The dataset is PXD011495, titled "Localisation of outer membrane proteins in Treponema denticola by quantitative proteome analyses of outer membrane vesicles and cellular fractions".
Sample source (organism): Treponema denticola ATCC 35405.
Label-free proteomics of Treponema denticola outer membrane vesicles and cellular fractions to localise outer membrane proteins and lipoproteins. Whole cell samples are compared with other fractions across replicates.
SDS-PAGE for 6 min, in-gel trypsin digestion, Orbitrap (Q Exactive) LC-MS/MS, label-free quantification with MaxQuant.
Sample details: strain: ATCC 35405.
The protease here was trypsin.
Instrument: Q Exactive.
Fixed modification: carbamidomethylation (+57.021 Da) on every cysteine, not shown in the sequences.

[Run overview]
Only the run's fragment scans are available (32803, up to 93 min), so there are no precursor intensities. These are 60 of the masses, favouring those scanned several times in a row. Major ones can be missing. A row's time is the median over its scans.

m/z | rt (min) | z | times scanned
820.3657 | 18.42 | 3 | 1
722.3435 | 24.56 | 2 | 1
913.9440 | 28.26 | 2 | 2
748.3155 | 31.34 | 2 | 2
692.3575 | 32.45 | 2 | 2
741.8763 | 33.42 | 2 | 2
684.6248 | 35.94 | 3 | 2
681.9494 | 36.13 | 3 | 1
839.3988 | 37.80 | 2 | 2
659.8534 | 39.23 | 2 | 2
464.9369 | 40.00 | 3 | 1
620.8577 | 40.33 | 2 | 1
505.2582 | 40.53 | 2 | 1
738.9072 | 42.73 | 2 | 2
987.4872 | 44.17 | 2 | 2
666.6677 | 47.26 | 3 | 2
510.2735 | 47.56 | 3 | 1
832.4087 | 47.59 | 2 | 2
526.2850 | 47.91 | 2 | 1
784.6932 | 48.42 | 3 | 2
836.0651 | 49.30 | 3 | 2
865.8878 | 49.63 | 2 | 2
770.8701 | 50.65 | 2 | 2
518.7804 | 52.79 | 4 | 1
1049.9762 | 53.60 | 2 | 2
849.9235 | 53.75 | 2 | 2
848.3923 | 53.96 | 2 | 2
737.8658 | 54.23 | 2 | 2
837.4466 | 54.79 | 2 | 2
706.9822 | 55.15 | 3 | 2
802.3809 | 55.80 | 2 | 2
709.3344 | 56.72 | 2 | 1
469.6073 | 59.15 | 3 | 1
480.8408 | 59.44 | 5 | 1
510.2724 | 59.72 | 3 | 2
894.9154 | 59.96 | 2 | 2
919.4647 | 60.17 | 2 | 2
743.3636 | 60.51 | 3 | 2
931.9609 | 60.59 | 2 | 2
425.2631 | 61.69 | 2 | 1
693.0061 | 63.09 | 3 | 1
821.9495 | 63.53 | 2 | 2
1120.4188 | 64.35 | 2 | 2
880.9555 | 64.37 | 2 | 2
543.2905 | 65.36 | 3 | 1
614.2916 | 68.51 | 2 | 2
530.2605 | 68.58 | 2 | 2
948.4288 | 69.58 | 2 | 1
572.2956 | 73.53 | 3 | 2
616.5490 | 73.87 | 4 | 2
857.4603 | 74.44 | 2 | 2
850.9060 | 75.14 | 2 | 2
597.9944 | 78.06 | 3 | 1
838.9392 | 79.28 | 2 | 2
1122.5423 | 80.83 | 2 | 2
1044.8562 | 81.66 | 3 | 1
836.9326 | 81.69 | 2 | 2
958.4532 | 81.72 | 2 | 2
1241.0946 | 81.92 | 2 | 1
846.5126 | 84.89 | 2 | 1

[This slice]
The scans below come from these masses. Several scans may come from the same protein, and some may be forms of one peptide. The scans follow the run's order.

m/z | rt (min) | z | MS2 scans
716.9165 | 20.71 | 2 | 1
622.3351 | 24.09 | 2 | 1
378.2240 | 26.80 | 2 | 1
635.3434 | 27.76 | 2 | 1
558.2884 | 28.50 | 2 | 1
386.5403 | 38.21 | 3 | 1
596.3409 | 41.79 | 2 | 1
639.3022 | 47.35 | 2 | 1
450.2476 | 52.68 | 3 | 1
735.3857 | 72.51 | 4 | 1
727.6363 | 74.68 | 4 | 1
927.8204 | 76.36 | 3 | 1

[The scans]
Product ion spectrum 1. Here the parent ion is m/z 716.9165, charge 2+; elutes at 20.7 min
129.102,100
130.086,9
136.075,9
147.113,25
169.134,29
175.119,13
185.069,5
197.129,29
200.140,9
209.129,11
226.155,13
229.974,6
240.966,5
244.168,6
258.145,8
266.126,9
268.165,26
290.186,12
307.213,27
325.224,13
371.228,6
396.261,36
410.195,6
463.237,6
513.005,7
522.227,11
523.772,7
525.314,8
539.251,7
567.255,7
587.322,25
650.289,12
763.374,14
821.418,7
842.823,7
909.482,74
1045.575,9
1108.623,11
Peak assignments:
  147.11 y1 +K
  525.31 y4 +HQI
  909.48 y8
  1108.62 y10 +AK
  226.16 b2 +KP
  325.22 b3 +V
  396.26 b4 +A
  1045.58 b10
  587.32 b11²⁺ +Q
  129.10 y1-H2O
  130.09 y1-NH3
  371.23 y3-NH3
  209.13 b2-NH3
  307.21 b3-H2O
  169.13 internal-PV-CO
  197.13 internal-PV
  200.14 internal-AK
  266.13 internal-HQ
  268.17 internal-PVA
  522.23 internal-PGTEH
  650.29 internal-PGTEHQ
First choice: KPVAKPGTEHQIK (0.98)
Source protein: Glutamate synthase (NADPH), homotetrameric (gltA, Q73QN6)

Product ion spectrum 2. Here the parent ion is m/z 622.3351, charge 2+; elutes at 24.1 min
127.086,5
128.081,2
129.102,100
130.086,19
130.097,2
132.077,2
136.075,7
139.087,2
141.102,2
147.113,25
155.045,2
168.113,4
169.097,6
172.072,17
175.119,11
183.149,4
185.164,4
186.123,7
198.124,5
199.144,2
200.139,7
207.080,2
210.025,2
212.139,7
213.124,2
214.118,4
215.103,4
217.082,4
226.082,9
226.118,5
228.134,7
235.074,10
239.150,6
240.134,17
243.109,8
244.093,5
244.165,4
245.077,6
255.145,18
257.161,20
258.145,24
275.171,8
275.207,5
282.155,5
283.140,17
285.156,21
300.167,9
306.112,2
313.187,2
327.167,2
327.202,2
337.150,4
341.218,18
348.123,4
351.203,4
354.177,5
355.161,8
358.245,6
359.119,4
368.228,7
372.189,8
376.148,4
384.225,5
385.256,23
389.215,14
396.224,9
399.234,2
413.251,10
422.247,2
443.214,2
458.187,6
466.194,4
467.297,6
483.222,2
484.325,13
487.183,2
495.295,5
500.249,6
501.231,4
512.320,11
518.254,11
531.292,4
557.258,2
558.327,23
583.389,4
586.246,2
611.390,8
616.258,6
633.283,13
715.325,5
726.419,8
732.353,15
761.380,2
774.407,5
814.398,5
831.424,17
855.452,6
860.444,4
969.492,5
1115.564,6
Peak assignments:
  147.11 y1 +K
  275.17 y2 +Q
  389.22 y3 +N
  518.25 y4 +E
  633.28 y5 +D
  732.35 y6 +V
  831.42 y7 +V
  1115.56 y10 +GNI
  186.12 b2 +KG
  300.17 b3 +N
  413.25 b4 +I
  512.32 b5 +V
  611.39 b6 +V
  726.42 b7 +D
  855.45 b8 +E
  969.49 b9 +N
  129.10 y1-H2O
  130.09 y1-NH3
  257.16 y2-H2O
  258.15 y2-NH3
  372.19 y3-NH3
  500.25 y4-H2O
  501.23 y4-NH3
  616.26 y5-NH3
  715.33 y6-NH3
  814.40 y7-NH3
  168.11 b2-H2O
  169.10 b2-NH3
  282.16 b3-H2O
  283.14 b3-NH3
  396.22 b4-NH3
  495.30 b5-NH3
  385.26 a4
  484.33 a5
  583.39 a6
  285.16 internal-GNI
  327.20 internal-NIV
  359.12 internal-DEN
  384.23 internal-GNIV
  443.21 internal-VVDE
  458.19 internal-VDEN
First choice: KGNIVVDENQK (0.99)
Source protein: Glutamate synthase (NADPH), homotetrameric (gltA, Q73QN6)

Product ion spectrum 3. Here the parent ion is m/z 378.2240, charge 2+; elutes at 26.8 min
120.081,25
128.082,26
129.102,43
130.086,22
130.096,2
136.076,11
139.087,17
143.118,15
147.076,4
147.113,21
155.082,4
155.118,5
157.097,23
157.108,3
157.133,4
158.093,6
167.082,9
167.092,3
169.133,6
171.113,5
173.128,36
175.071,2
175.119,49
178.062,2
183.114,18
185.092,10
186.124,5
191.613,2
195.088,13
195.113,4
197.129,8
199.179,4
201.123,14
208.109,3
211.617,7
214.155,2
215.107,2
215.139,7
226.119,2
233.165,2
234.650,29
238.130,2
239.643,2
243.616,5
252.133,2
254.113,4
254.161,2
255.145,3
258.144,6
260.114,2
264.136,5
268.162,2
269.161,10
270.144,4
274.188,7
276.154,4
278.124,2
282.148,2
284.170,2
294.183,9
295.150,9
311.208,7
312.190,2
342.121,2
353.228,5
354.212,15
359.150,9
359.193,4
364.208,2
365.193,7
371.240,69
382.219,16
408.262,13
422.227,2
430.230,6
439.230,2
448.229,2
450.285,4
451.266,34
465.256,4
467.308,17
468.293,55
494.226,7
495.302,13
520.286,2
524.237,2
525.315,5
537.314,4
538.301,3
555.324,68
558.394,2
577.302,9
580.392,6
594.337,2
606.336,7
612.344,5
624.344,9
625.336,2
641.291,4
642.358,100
Peak assignments:
  175.12 y1 +R
  274.19 y2 +V
  371.24 y3 +P
  468.29 y4 +P
  234.65 y4²⁺
  555.32 y5 +S
  642.36 y6 +S
  201.12 b2 +IS
  157.11 y1-H2O
  158.09 y1-NH3
  353.23 y3-H2O
  354.21 y3-NH3
  450.29 y4-H2O
  451.27 y4-NH3
  537.31 y5-H2O
  538.30 y5-NH3
  269.16 y5-H2O²⁺
  624.34 y6-H2O
  625.34 y6-NH3
  183.11 b2-H2O
  270.14 b3-H2O
  173.13 a2
  147.08 internal-SS-CO
  157.10 internal-SP-CO
  167.08 internal-SP-H2O
  169.13 internal-PV-CO
  175.07 internal-SS
  185.09 internal-SP
  195.11 internal-PP
  197.13 internal-PV
  294.18 internal-PPV
First choice: ISSPPVR (0.99)
Source protein: Amidophosphoribosyltransferase (purF, Q73JL1)

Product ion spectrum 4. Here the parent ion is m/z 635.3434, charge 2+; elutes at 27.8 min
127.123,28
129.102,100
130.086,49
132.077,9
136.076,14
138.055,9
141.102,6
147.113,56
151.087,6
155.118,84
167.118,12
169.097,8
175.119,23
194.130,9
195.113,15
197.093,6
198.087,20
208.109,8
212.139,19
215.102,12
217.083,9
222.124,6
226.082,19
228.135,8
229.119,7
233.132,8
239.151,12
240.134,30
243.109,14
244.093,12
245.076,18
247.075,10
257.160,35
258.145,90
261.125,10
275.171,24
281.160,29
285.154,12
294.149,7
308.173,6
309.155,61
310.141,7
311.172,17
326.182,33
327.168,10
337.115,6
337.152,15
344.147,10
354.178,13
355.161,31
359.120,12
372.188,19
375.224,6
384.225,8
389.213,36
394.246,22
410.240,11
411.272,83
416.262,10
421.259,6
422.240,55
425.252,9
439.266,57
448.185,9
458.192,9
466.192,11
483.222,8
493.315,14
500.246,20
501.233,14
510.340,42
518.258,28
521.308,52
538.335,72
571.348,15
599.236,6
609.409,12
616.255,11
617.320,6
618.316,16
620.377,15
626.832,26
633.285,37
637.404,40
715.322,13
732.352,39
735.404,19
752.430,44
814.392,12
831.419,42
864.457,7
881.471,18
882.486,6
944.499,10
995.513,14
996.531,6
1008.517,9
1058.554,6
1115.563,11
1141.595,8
Against scan 2, the neutral mass is about 26.02 Da heavier. Shared peaks include that scan's y1, y2, y3, y4, y5, y6, y7 and y10. Shifted by that mass: scan 2's b2 to 212.14, b3 to 326.18, b4 to 439.27, b5 to 538.34, b6 to 637.40.
Peak assignments:
  147.11 y1 +K
  275.17 y2 +Q
  389.21 y3 +N
  518.26 y4 +E
  633.29 y5 +D
  732.35 y6 +V
  831.42 y7 +V
  944.50 y8 +I
  1058.55 y9 +N
  1115.56 y10 +G
  155.12 b1 +[Delta:H(2)C(2)]-K
  212.14 b2 +G
  326.18 b3 +N
  439.27 b4 +I
  538.34 b5 +V
  637.40 b6 +V
  752.43 b7 +D
  881.47 b8 +E
  995.51 b9 +N
  129.10 y1-H2O
  130.09 y1-NH3
  257.16 y2-H2O
  258.15 y2-NH3
  372.19 y3-NH3
  500.25 y4-H2O
  501.23 y4-NH3
  616.26 y5-NH3
  715.32 y6-NH3
  814.39 y7-NH3
  194.13 b2-H2O
  195.11 b2-NH3
  308.17 b3-H2O
  309.16 b3-NH3
  421.26 b4-H2O
  422.24 b4-NH3
  521.31 b5-NH3
  620.38 b6-NH3
  735.40 b7-NH3
  127.12 a1
  411.27 a4
  510.34 a5
  609.41 a6
  626.83 precursor-NH3²⁺
  215.10 internal-VD
  217.08 internal-DE-CO
  226.08 internal-EN-H2O
  228.14 internal-NI
  243.11 internal-NQ
  244.09 internal-EN
  245.08 internal-DE
  285.15 internal-GNI
  344.15 internal-VDE
  359.12 internal-DEN
  384.23 internal-GNIV
First choice: [Delta:H(2)C(2)]-KGNIVVDENQK (0.90)
Source protein: Glutamate synthase (NADPH), homotetrameric (gltA, Q73QN6)

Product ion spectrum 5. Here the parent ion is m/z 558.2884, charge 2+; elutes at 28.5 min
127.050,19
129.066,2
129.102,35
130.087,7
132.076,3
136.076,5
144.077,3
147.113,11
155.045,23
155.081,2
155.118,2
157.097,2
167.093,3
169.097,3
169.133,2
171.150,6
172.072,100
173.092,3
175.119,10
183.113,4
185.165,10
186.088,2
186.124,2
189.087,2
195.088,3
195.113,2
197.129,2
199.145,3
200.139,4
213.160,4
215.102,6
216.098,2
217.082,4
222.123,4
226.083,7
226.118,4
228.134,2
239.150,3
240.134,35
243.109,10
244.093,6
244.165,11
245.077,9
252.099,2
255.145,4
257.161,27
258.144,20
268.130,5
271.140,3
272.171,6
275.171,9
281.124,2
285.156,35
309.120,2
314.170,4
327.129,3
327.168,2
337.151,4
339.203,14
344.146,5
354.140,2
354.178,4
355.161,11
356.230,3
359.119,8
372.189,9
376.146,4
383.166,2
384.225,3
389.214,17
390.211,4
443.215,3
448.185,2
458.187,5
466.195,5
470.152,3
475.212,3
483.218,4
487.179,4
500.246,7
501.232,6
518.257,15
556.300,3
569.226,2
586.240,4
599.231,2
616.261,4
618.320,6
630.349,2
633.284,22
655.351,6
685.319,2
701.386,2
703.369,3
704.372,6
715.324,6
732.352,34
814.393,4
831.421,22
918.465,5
Relative to scan 2, the neutral mass is about 128.09 Da lighter. Shared peaks include that scan's y1, y2, y3, y4, y5, y6 and y7. Moved by the same mass: that scan's b3 to 172.07 (b2 here), b4 to 285.16 (b3 here), b5 to 384.23 (b4 here).
Peak assignments:
  147.11 y1 +K
  275.17 y2 +Q
  389.21 y3 +N
  518.26 y4 +E
  633.28 y5 +D
  732.35 y6 +V
  831.42 y7 +V
  172.07 b2 +GN
  285.16 b3 +I
  384.23 b4 +V
  129.10 y1-H2O
  130.09 y1-NH3
  258.14 y2-NH3
  372.19 y3-NH3
  500.25 y4-H2O
  501.23 y4-NH3
  616.26 y5-NH3
  715.32 y6-NH3
  814.39 y7-NH3
  155.05 b2-NH3
  268.13 b3-NH3
  144.08 a2
  257.16 a3
  356.23 a4
  171.15 internal-VV-CO
  185.17 internal-IV-CO
  199.15 internal-VV
  200.14 internal-NI-CO
  213.16 internal-IV
  215.10 internal-VD
  216.10 internal-EN-CO
  217.08 internal-DE-CO
  226.08 internal-EN-H2O
  228.13 internal-NI
  243.11 internal-NQ
  244.09 internal-EN
  245.08 internal-DE
  314.17 internal-VVD
  344.15 internal-VDE
  359.12 internal-DEN
  443.22 internal-VVDE
  458.19 internal-VDEN
  487.18 internal-DENQ
First choice: GNIVVDENQK (0.99)
Source protein: Glutamate synthase (NADPH), homotetrameric (gltA, Q73QN6)

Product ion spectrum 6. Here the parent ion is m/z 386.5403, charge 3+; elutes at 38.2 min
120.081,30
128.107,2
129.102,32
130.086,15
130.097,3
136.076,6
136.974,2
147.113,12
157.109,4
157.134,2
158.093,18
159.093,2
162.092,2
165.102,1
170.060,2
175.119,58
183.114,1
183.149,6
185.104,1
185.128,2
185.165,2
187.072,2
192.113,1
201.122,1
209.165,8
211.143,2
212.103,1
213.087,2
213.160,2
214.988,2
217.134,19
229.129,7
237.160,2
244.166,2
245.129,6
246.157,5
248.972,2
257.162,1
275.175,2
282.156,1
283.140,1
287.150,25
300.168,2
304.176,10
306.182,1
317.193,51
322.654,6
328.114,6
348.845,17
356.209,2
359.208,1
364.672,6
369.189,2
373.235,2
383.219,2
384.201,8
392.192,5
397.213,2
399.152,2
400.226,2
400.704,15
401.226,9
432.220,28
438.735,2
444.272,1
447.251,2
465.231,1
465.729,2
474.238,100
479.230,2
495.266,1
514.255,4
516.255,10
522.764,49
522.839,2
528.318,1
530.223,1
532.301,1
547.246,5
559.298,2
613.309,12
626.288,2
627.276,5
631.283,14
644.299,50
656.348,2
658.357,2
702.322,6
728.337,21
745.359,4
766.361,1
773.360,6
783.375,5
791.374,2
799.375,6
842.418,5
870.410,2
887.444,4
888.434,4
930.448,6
Peak assignments:
  175.12 y1 +R
  246.16 y2 +A
  317.19 y3 +A
  432.22 y4 +D
  547.25 y5 +D
  644.30 y6 +P
  322.65 y6²⁺
  400.70 y7²⁺ +R
  474.24 y8²⁺ +F
  522.76 y9²⁺ +P
  348.85 y9³⁺
  211.14 b2 +LP
  157.11 y1-H2O
  158.09 y1-NH3
  229.13 y2-NH3
  300.17 y3-NH3
  530.22 y5-NH3
  626.29 y6-H2O
  627.28 y6-NH3
  783.38 y7-NH3
  392.19 y7-NH3²⁺
  930.45 y8-NH3
  465.23 y8-H2O²⁺
  465.73 y8-NH3²⁺
  514.26 y9-NH3²⁺
  183.15 a2
  187.07 internal-DA
  213.09 internal-PD
  217.13 internal-PF-CO
  245.13 internal-PF
  304.18 internal-FR
  328.11 internal-PDD
  369.19 internal-RPD
  399.15 internal-PDDA
  516.26 internal-FRPD
  613.31 internal-PFRPD
  728.34 internal-PFRPDD
  120.08 imm. F
First choice: LPFRPDDAAR (0.99)
Source protein: Amidophosphoribosyltransferase (purF, Q73JL1)

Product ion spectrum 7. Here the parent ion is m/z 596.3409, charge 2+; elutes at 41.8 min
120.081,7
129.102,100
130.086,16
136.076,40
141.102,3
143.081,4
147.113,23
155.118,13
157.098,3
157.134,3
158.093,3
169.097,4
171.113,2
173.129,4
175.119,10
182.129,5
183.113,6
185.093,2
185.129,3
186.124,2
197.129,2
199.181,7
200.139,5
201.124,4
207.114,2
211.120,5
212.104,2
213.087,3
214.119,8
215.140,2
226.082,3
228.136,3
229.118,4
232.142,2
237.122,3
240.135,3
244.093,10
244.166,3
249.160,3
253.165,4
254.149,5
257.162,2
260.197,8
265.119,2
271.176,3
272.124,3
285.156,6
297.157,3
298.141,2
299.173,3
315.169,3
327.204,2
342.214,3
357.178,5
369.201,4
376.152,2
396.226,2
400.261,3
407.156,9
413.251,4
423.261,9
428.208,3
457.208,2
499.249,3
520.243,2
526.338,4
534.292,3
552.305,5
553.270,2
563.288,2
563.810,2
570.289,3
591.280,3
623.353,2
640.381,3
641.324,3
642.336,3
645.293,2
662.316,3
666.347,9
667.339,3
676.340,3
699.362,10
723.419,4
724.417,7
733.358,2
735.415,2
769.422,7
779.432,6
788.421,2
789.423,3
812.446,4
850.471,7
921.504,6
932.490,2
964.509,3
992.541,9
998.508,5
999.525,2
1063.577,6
Peak assignments:
  147.11 y1 +K
  260.20 y2 +L
  423.26 y3 +Y
  552.31 y4 +E
  666.35 y5 +N
  779.43 y6 +I
  850.47 y7 +A
  921.50 y8 +A
  992.54 y9 +A
  1063.58 y10 +A
  200.14 b2 +KA
  271.18 b3 +A
  342.21 b4 +A
  413.25 b5 +A
  526.34 b6 +I
  640.38 b7 +N
  769.42 b8 +E
  932.49 b9 +Y
  129.10 y1-H2O
  130.09 y1-NH3
  534.29 y4-H2O
  182.13 b2-H2O
  183.11 b2-NH3
  253.17 b3-H2O
  254.15 b3-NH3
  396.23 b5-NH3
  623.35 b7-NH3
  214.12 internal-AAA
  285.16 internal-AAAA
  299.17 internal-AIN
  327.20 internal-AAAI
  357.18 internal-INE
  407.16 internal-NEY
  520.24 internal-INEY
  136.08 imm. Y
First choice: KAAAAINEYLK (0.99)
Source protein: Glutamate synthase (NADPH), homotetrameric (gltA, Q73QN6)

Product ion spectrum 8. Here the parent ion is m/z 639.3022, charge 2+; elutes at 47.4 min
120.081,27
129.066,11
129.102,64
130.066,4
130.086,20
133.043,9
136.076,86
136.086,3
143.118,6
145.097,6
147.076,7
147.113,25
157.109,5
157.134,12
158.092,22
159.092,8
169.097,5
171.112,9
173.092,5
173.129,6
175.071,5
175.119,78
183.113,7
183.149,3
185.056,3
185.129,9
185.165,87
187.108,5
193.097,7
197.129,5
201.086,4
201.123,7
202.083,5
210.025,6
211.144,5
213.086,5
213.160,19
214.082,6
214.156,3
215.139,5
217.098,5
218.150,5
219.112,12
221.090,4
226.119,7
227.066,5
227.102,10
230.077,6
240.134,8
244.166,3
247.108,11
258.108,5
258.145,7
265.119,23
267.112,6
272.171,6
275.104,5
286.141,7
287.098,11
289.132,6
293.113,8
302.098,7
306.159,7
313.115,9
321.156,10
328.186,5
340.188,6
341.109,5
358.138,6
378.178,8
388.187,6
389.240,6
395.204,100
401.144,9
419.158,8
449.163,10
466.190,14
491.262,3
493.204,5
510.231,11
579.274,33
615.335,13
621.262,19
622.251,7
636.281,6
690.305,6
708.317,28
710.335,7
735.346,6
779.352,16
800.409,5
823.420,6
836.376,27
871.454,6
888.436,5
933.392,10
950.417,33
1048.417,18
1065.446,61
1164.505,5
Peak assignments:
  175.12 y1 +R
  306.16 y2 +M
  466.19 y3 +C
  579.27 y4 +L
  708.32 y5 +E
  779.35 y6 +A
  836.38 y7 +G
  950.42 y8 +N
  1065.45 y9 +D
  1164.51 y10 +V
  213.16 b2 +LV
  328.19 b3 +D
  157.11 y1-H2O
  158.09 y1-NH3
  289.13 y2-NH3
  449.16 y3-NH3
  690.31 y5-H2O
  933.39 y8-NH3
  1048.42 y9-NH3
  185.17 a2
  258.11 internal-GAE
  287.10 internal-DNG
  358.14 internal-DNGA
  133.04 imm. C(cam)
First choice: LVDNGAELCMR (0.99)
Source protein: Amidophosphoribosyltransferase (purF, Q73JL1)

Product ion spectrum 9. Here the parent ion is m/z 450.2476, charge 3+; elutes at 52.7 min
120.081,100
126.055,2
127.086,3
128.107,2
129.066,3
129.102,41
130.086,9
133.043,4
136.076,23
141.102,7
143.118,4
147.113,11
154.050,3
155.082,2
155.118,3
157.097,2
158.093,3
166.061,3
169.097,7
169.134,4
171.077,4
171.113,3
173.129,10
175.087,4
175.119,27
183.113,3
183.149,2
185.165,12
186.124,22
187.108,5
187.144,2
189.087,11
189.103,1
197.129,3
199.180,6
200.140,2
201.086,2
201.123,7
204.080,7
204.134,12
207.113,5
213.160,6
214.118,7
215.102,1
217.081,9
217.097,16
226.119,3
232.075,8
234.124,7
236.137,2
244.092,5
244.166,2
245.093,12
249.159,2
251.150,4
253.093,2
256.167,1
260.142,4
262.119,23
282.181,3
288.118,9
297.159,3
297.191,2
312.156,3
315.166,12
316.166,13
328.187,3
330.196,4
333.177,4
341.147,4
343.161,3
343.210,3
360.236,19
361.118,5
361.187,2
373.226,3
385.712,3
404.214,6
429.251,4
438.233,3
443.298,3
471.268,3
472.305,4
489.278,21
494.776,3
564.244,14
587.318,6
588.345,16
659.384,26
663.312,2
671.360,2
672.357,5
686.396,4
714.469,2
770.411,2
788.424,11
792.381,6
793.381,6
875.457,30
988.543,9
Peak assignments:
  175.12 y1 +R
  360.24 y3 +GK
  489.28 y4 +E
  588.35 y5 +V
  659.38 y6 +A
  330.20 y6²⁺
  788.42 y7 +E
  875.46 y8 +S
  438.23 y8²⁺
  988.54 y9 +L
  494.78 y9²⁺
  262.12 b2 +FN
  361.19 b3 +V
  158.09 y1-NH3
  343.21 y3-NH3
  471.27 y4-H2O
  236.14 y4-H2O²⁺
  770.41 y7-H2O
  385.71 y7-H2O²⁺
  245.09 b2-NH3
  234.12 a2
  143.12 internal-AV-CO
  171.11 internal-AV
  173.13 internal-LS-CO
  183.11 internal-LS-H2O
  185.17 internal-VL-CO
  186.12 internal-GK
  189.09 internal-SE-CO
  201.09 internal-EA
  201.12 internal-LS
  213.16 internal-VL
  214.12 internal-NV
  217.08 internal-SE
  288.12 internal-SEA
  315.17 internal-EGK
  120.08 imm. F
First choice: FNVLSEAVEGKR (0.99)
Source protein: Amidophosphoribosyltransferase (purF, Q73JL1)

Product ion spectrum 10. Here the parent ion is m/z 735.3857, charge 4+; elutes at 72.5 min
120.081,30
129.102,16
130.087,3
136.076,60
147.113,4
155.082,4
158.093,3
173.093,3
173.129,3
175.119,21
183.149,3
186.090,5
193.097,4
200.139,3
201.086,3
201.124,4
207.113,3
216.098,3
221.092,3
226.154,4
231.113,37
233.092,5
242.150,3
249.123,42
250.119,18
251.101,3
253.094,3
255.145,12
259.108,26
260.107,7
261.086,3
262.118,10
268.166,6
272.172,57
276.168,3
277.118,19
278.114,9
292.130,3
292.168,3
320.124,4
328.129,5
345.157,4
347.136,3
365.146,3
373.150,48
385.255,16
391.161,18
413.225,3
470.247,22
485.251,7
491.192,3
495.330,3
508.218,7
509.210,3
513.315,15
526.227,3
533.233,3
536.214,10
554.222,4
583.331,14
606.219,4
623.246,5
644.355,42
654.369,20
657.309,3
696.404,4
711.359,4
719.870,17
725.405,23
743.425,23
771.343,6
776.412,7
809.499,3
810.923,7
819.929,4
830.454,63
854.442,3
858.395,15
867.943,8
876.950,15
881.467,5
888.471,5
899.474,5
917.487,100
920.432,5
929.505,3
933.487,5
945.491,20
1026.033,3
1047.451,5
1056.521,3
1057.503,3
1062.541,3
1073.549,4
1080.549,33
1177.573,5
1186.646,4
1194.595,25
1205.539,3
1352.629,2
Peak assignments:
  175.12 y1 +R
  276.17 y2 +T
  413.23 y3 +H
  207.11 y3²⁺
  470.25 y4 +G
  583.33 y5 +I
  292.17 y5²⁺
  654.37 y6 +A
  725.41 y7 +A
  888.47 y8 +Y
  945.49 y9 +G
  1073.55 y10 +Q
  226.15 b2 +KP
  495.33 b5 +GLV
  696.40 b7 +SN
  1186.65 b11
  719.87 b13²⁺ +HD
  776.41 b14²⁺ +I
  819.93 b15²⁺ +S
  876.95 b16²⁺ +N
  933.49 b17²⁺ +L
  1026.03 b19²⁺ +QG
  158.09 y1-NH3
  1056.52 y10-NH3
  711.36 b13-NH3²⁺
  810.92 b15-H2O²⁺
  867.94 b16-H2O²⁺
  242.15 internal-AIG
  268.17 internal-PGL
  292.13 internal-GYA
  120.08 imm. F
  136.08 imm. Y
First choice: KPGLVSNIFTEHDISNLQGYAAIGHTR (0.99)
Source protein: Amidophosphoribosyltransferase (purF, Q73JL1)
Looks chimeric with: EFNYSSVMQIPR, charge 2, m/z 735.86; its peaks: y2 272.17, b2 277.12, y3 385.26, b3 391.16, y4 513.32, b4 554.22, y5 644.36, y6 743.43, y7 830.45, y8 917.49, y9 1080.55, y10 1194.60

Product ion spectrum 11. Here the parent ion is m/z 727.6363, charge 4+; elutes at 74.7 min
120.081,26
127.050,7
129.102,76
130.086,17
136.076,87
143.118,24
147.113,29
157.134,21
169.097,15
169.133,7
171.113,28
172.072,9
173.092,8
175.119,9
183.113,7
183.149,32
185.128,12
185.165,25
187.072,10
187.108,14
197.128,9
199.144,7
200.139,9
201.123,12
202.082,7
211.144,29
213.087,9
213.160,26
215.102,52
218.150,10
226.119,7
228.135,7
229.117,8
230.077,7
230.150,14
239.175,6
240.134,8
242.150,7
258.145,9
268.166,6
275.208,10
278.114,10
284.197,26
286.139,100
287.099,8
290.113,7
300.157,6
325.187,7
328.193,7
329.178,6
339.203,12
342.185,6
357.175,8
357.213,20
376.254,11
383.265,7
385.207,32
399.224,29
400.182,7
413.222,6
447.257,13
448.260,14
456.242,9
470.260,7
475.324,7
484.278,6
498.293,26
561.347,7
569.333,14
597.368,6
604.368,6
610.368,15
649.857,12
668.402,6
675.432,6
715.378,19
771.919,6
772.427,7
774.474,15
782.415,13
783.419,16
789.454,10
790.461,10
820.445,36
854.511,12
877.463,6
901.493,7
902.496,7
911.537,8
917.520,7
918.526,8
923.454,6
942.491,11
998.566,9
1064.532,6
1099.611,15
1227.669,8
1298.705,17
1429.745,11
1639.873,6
Peak assignments:
  147.11 y1 +K
  275.21 y2 +K
  376.25 y3 +T
  475.32 y4 +V
  604.37 y5 +E
  774.47 y7 +GL
  911.54 y8 +H
  998.57 y9 +S
  1099.61 y10 +T
  1227.67 y11 +Q
  1298.71 y12 +A
  649.86 y12²⁺
  1429.75 y13 +M
  715.38 y13²⁺
  771.92 y14²⁺ +L
  1639.87 y15 +P
  820.45 y15²⁺
  877.46 y16²⁺ +N
  215.10 b2 +VD
  286.14 b3 +A
  385.21 b4 +V
  498.29 b5 +I
  597.37 b6 +V
  668.40 b7 +A
  129.10 y1-H2O
  130.09 y1-NH3
  187.11 a2
  258.15 a3
  357.21 a4
  242.15 internal-ALG
  284.20 internal-AVI
  287.10 internal-GND
  300.16 internal-GLE
  325.19 internal-NPL
  342.19 internal-PLM
  383.27 internal-AVIV
  399.22 internal-DAVI
  400.18 internal-LGND
  413.22 internal-PLMA
  772.43 y14²⁺ iso1
First choice: VDAVIVALGNDSNPLMAQTSHGLEVTKK (0.99)
Source protein: Glutamate synthase (NADPH), homotetrameric (gltA, Q73QN6)

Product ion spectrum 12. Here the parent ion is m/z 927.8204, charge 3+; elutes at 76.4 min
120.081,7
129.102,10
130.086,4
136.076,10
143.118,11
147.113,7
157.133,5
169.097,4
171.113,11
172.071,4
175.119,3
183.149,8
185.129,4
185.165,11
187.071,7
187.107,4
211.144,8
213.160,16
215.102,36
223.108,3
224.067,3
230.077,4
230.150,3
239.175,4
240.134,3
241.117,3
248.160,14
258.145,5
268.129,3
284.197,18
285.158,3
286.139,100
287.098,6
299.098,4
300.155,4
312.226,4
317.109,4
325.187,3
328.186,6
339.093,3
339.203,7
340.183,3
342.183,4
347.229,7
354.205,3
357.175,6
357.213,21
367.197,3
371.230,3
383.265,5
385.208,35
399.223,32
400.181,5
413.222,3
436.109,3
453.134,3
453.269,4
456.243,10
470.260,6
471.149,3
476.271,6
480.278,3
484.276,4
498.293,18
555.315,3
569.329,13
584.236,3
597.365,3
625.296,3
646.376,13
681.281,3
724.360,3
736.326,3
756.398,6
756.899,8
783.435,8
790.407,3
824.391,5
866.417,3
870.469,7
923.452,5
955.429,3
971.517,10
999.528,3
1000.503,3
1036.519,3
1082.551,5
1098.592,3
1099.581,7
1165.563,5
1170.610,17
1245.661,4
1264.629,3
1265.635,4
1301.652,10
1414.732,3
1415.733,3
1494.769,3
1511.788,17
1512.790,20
Peak assignments:
  147.11 y1 +K
  248.16 y2 +T
  347.23 y3 +V
  476.27 y4 +E
  646.38 y6 +GL
  783.44 y7 +H
  870.47 y8 +S
  971.52 y9 +T
  1099.58 y10 +Q
  1170.61 y11 +A
  1301.65 y12 +M
  1414.73 y13 +L
  1511.79 y14 +P
  756.40 y14²⁺
  215.10 b2 +VD
  286.14 b3 +A
  385.21 b4 +V
  498.29 b5 +I
  597.37 b6 +V
  129.10 y1-H2O
  130.09 y1-NH3
  230.15 y2-H2O
  1082.55 y10-NH3
  1494.77 y14-NH3
  268.13 b3-H2O
  367.20 b4-H2O
  480.28 b5-H2O
  187.11 a2
  258.15 a3
  357.21 a4
  143.12 internal-AV-CO
  157.13 internal-AL-CO
  171.11 internal-AV
  172.07 internal-GN
  183.15 internal-PL-CO
  185.13 internal-AL
  185.17 internal-VI-CO
  187.07 internal-DA
  211.14 internal-PL
  213.16 internal-VI
  230.08 internal-ND
  284.20 internal-AVI
  285.16 internal-LGN
  287.10 internal-GND
  299.10 internal-NDS-H2O
  300.16 internal-GLE
  312.23 internal-VIV
  317.11 internal-NDS
  325.19 internal-NPL
  342.18 internal-PLM
  383.27 internal-AVIV
  399.22 internal-DAVI
  400.18 internal-LGND
  413.22 internal-PLMA
  756.90 y14²⁺ iso1
  1415.73 y13 iso1
  1512.79 y14 iso1
First choice: VDAVIVALGNDSNPLMAQTSHGLEVTK via the M+2 peak (0.95)
Source protein: Glutamate synthase (NADPH), homotetrameric (gltA, Q73QN6)

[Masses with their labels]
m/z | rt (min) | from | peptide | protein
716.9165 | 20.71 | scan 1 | KPVAKPGTEHQIK | gltA
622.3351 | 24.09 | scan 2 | KGNIVVDENQK | gltA
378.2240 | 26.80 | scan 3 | ISSPPVR | purF
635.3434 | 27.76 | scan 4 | [Delta:H(2)C(2)]-KGNIVVDENQK | gltA
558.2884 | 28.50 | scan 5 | GNIVVDENQK | gltA
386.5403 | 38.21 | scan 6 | LPFRPDDAAR | purF
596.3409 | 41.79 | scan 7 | KAAAAINEYLK | gltA
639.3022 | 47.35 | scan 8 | LVDNGAELCMR | purF
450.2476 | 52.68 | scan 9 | FNVLSEAVEGKR | purF
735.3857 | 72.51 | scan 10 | KPGLVSNIFTEHDISNLQGYAAIGHTR | purF
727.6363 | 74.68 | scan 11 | VDAVIVALGNDSNPLMAQTSHGLEVTKK | gltA
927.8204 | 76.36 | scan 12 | VDAVIVALGNDSNPLMAQTSHGLEVTK via the M+2 peak | gltA

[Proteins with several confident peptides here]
- Scans 1, 2, 4, 5, 7, 11 and 12: 6 peptides of Glutamate synthase (NADPH), homotetrameric (gltA, Q73QN6). These scans cover residues 413-463 and 491-501 of its 503 residues.
- Scans 3, 6, 8, 9 and 10: 5 peptides of Amidophosphoribosyltransferase (purF, Q73JL1). These scans cover residues 34-43, 75-101, 246-256, 359-370 and 403-409 of its 487 residues.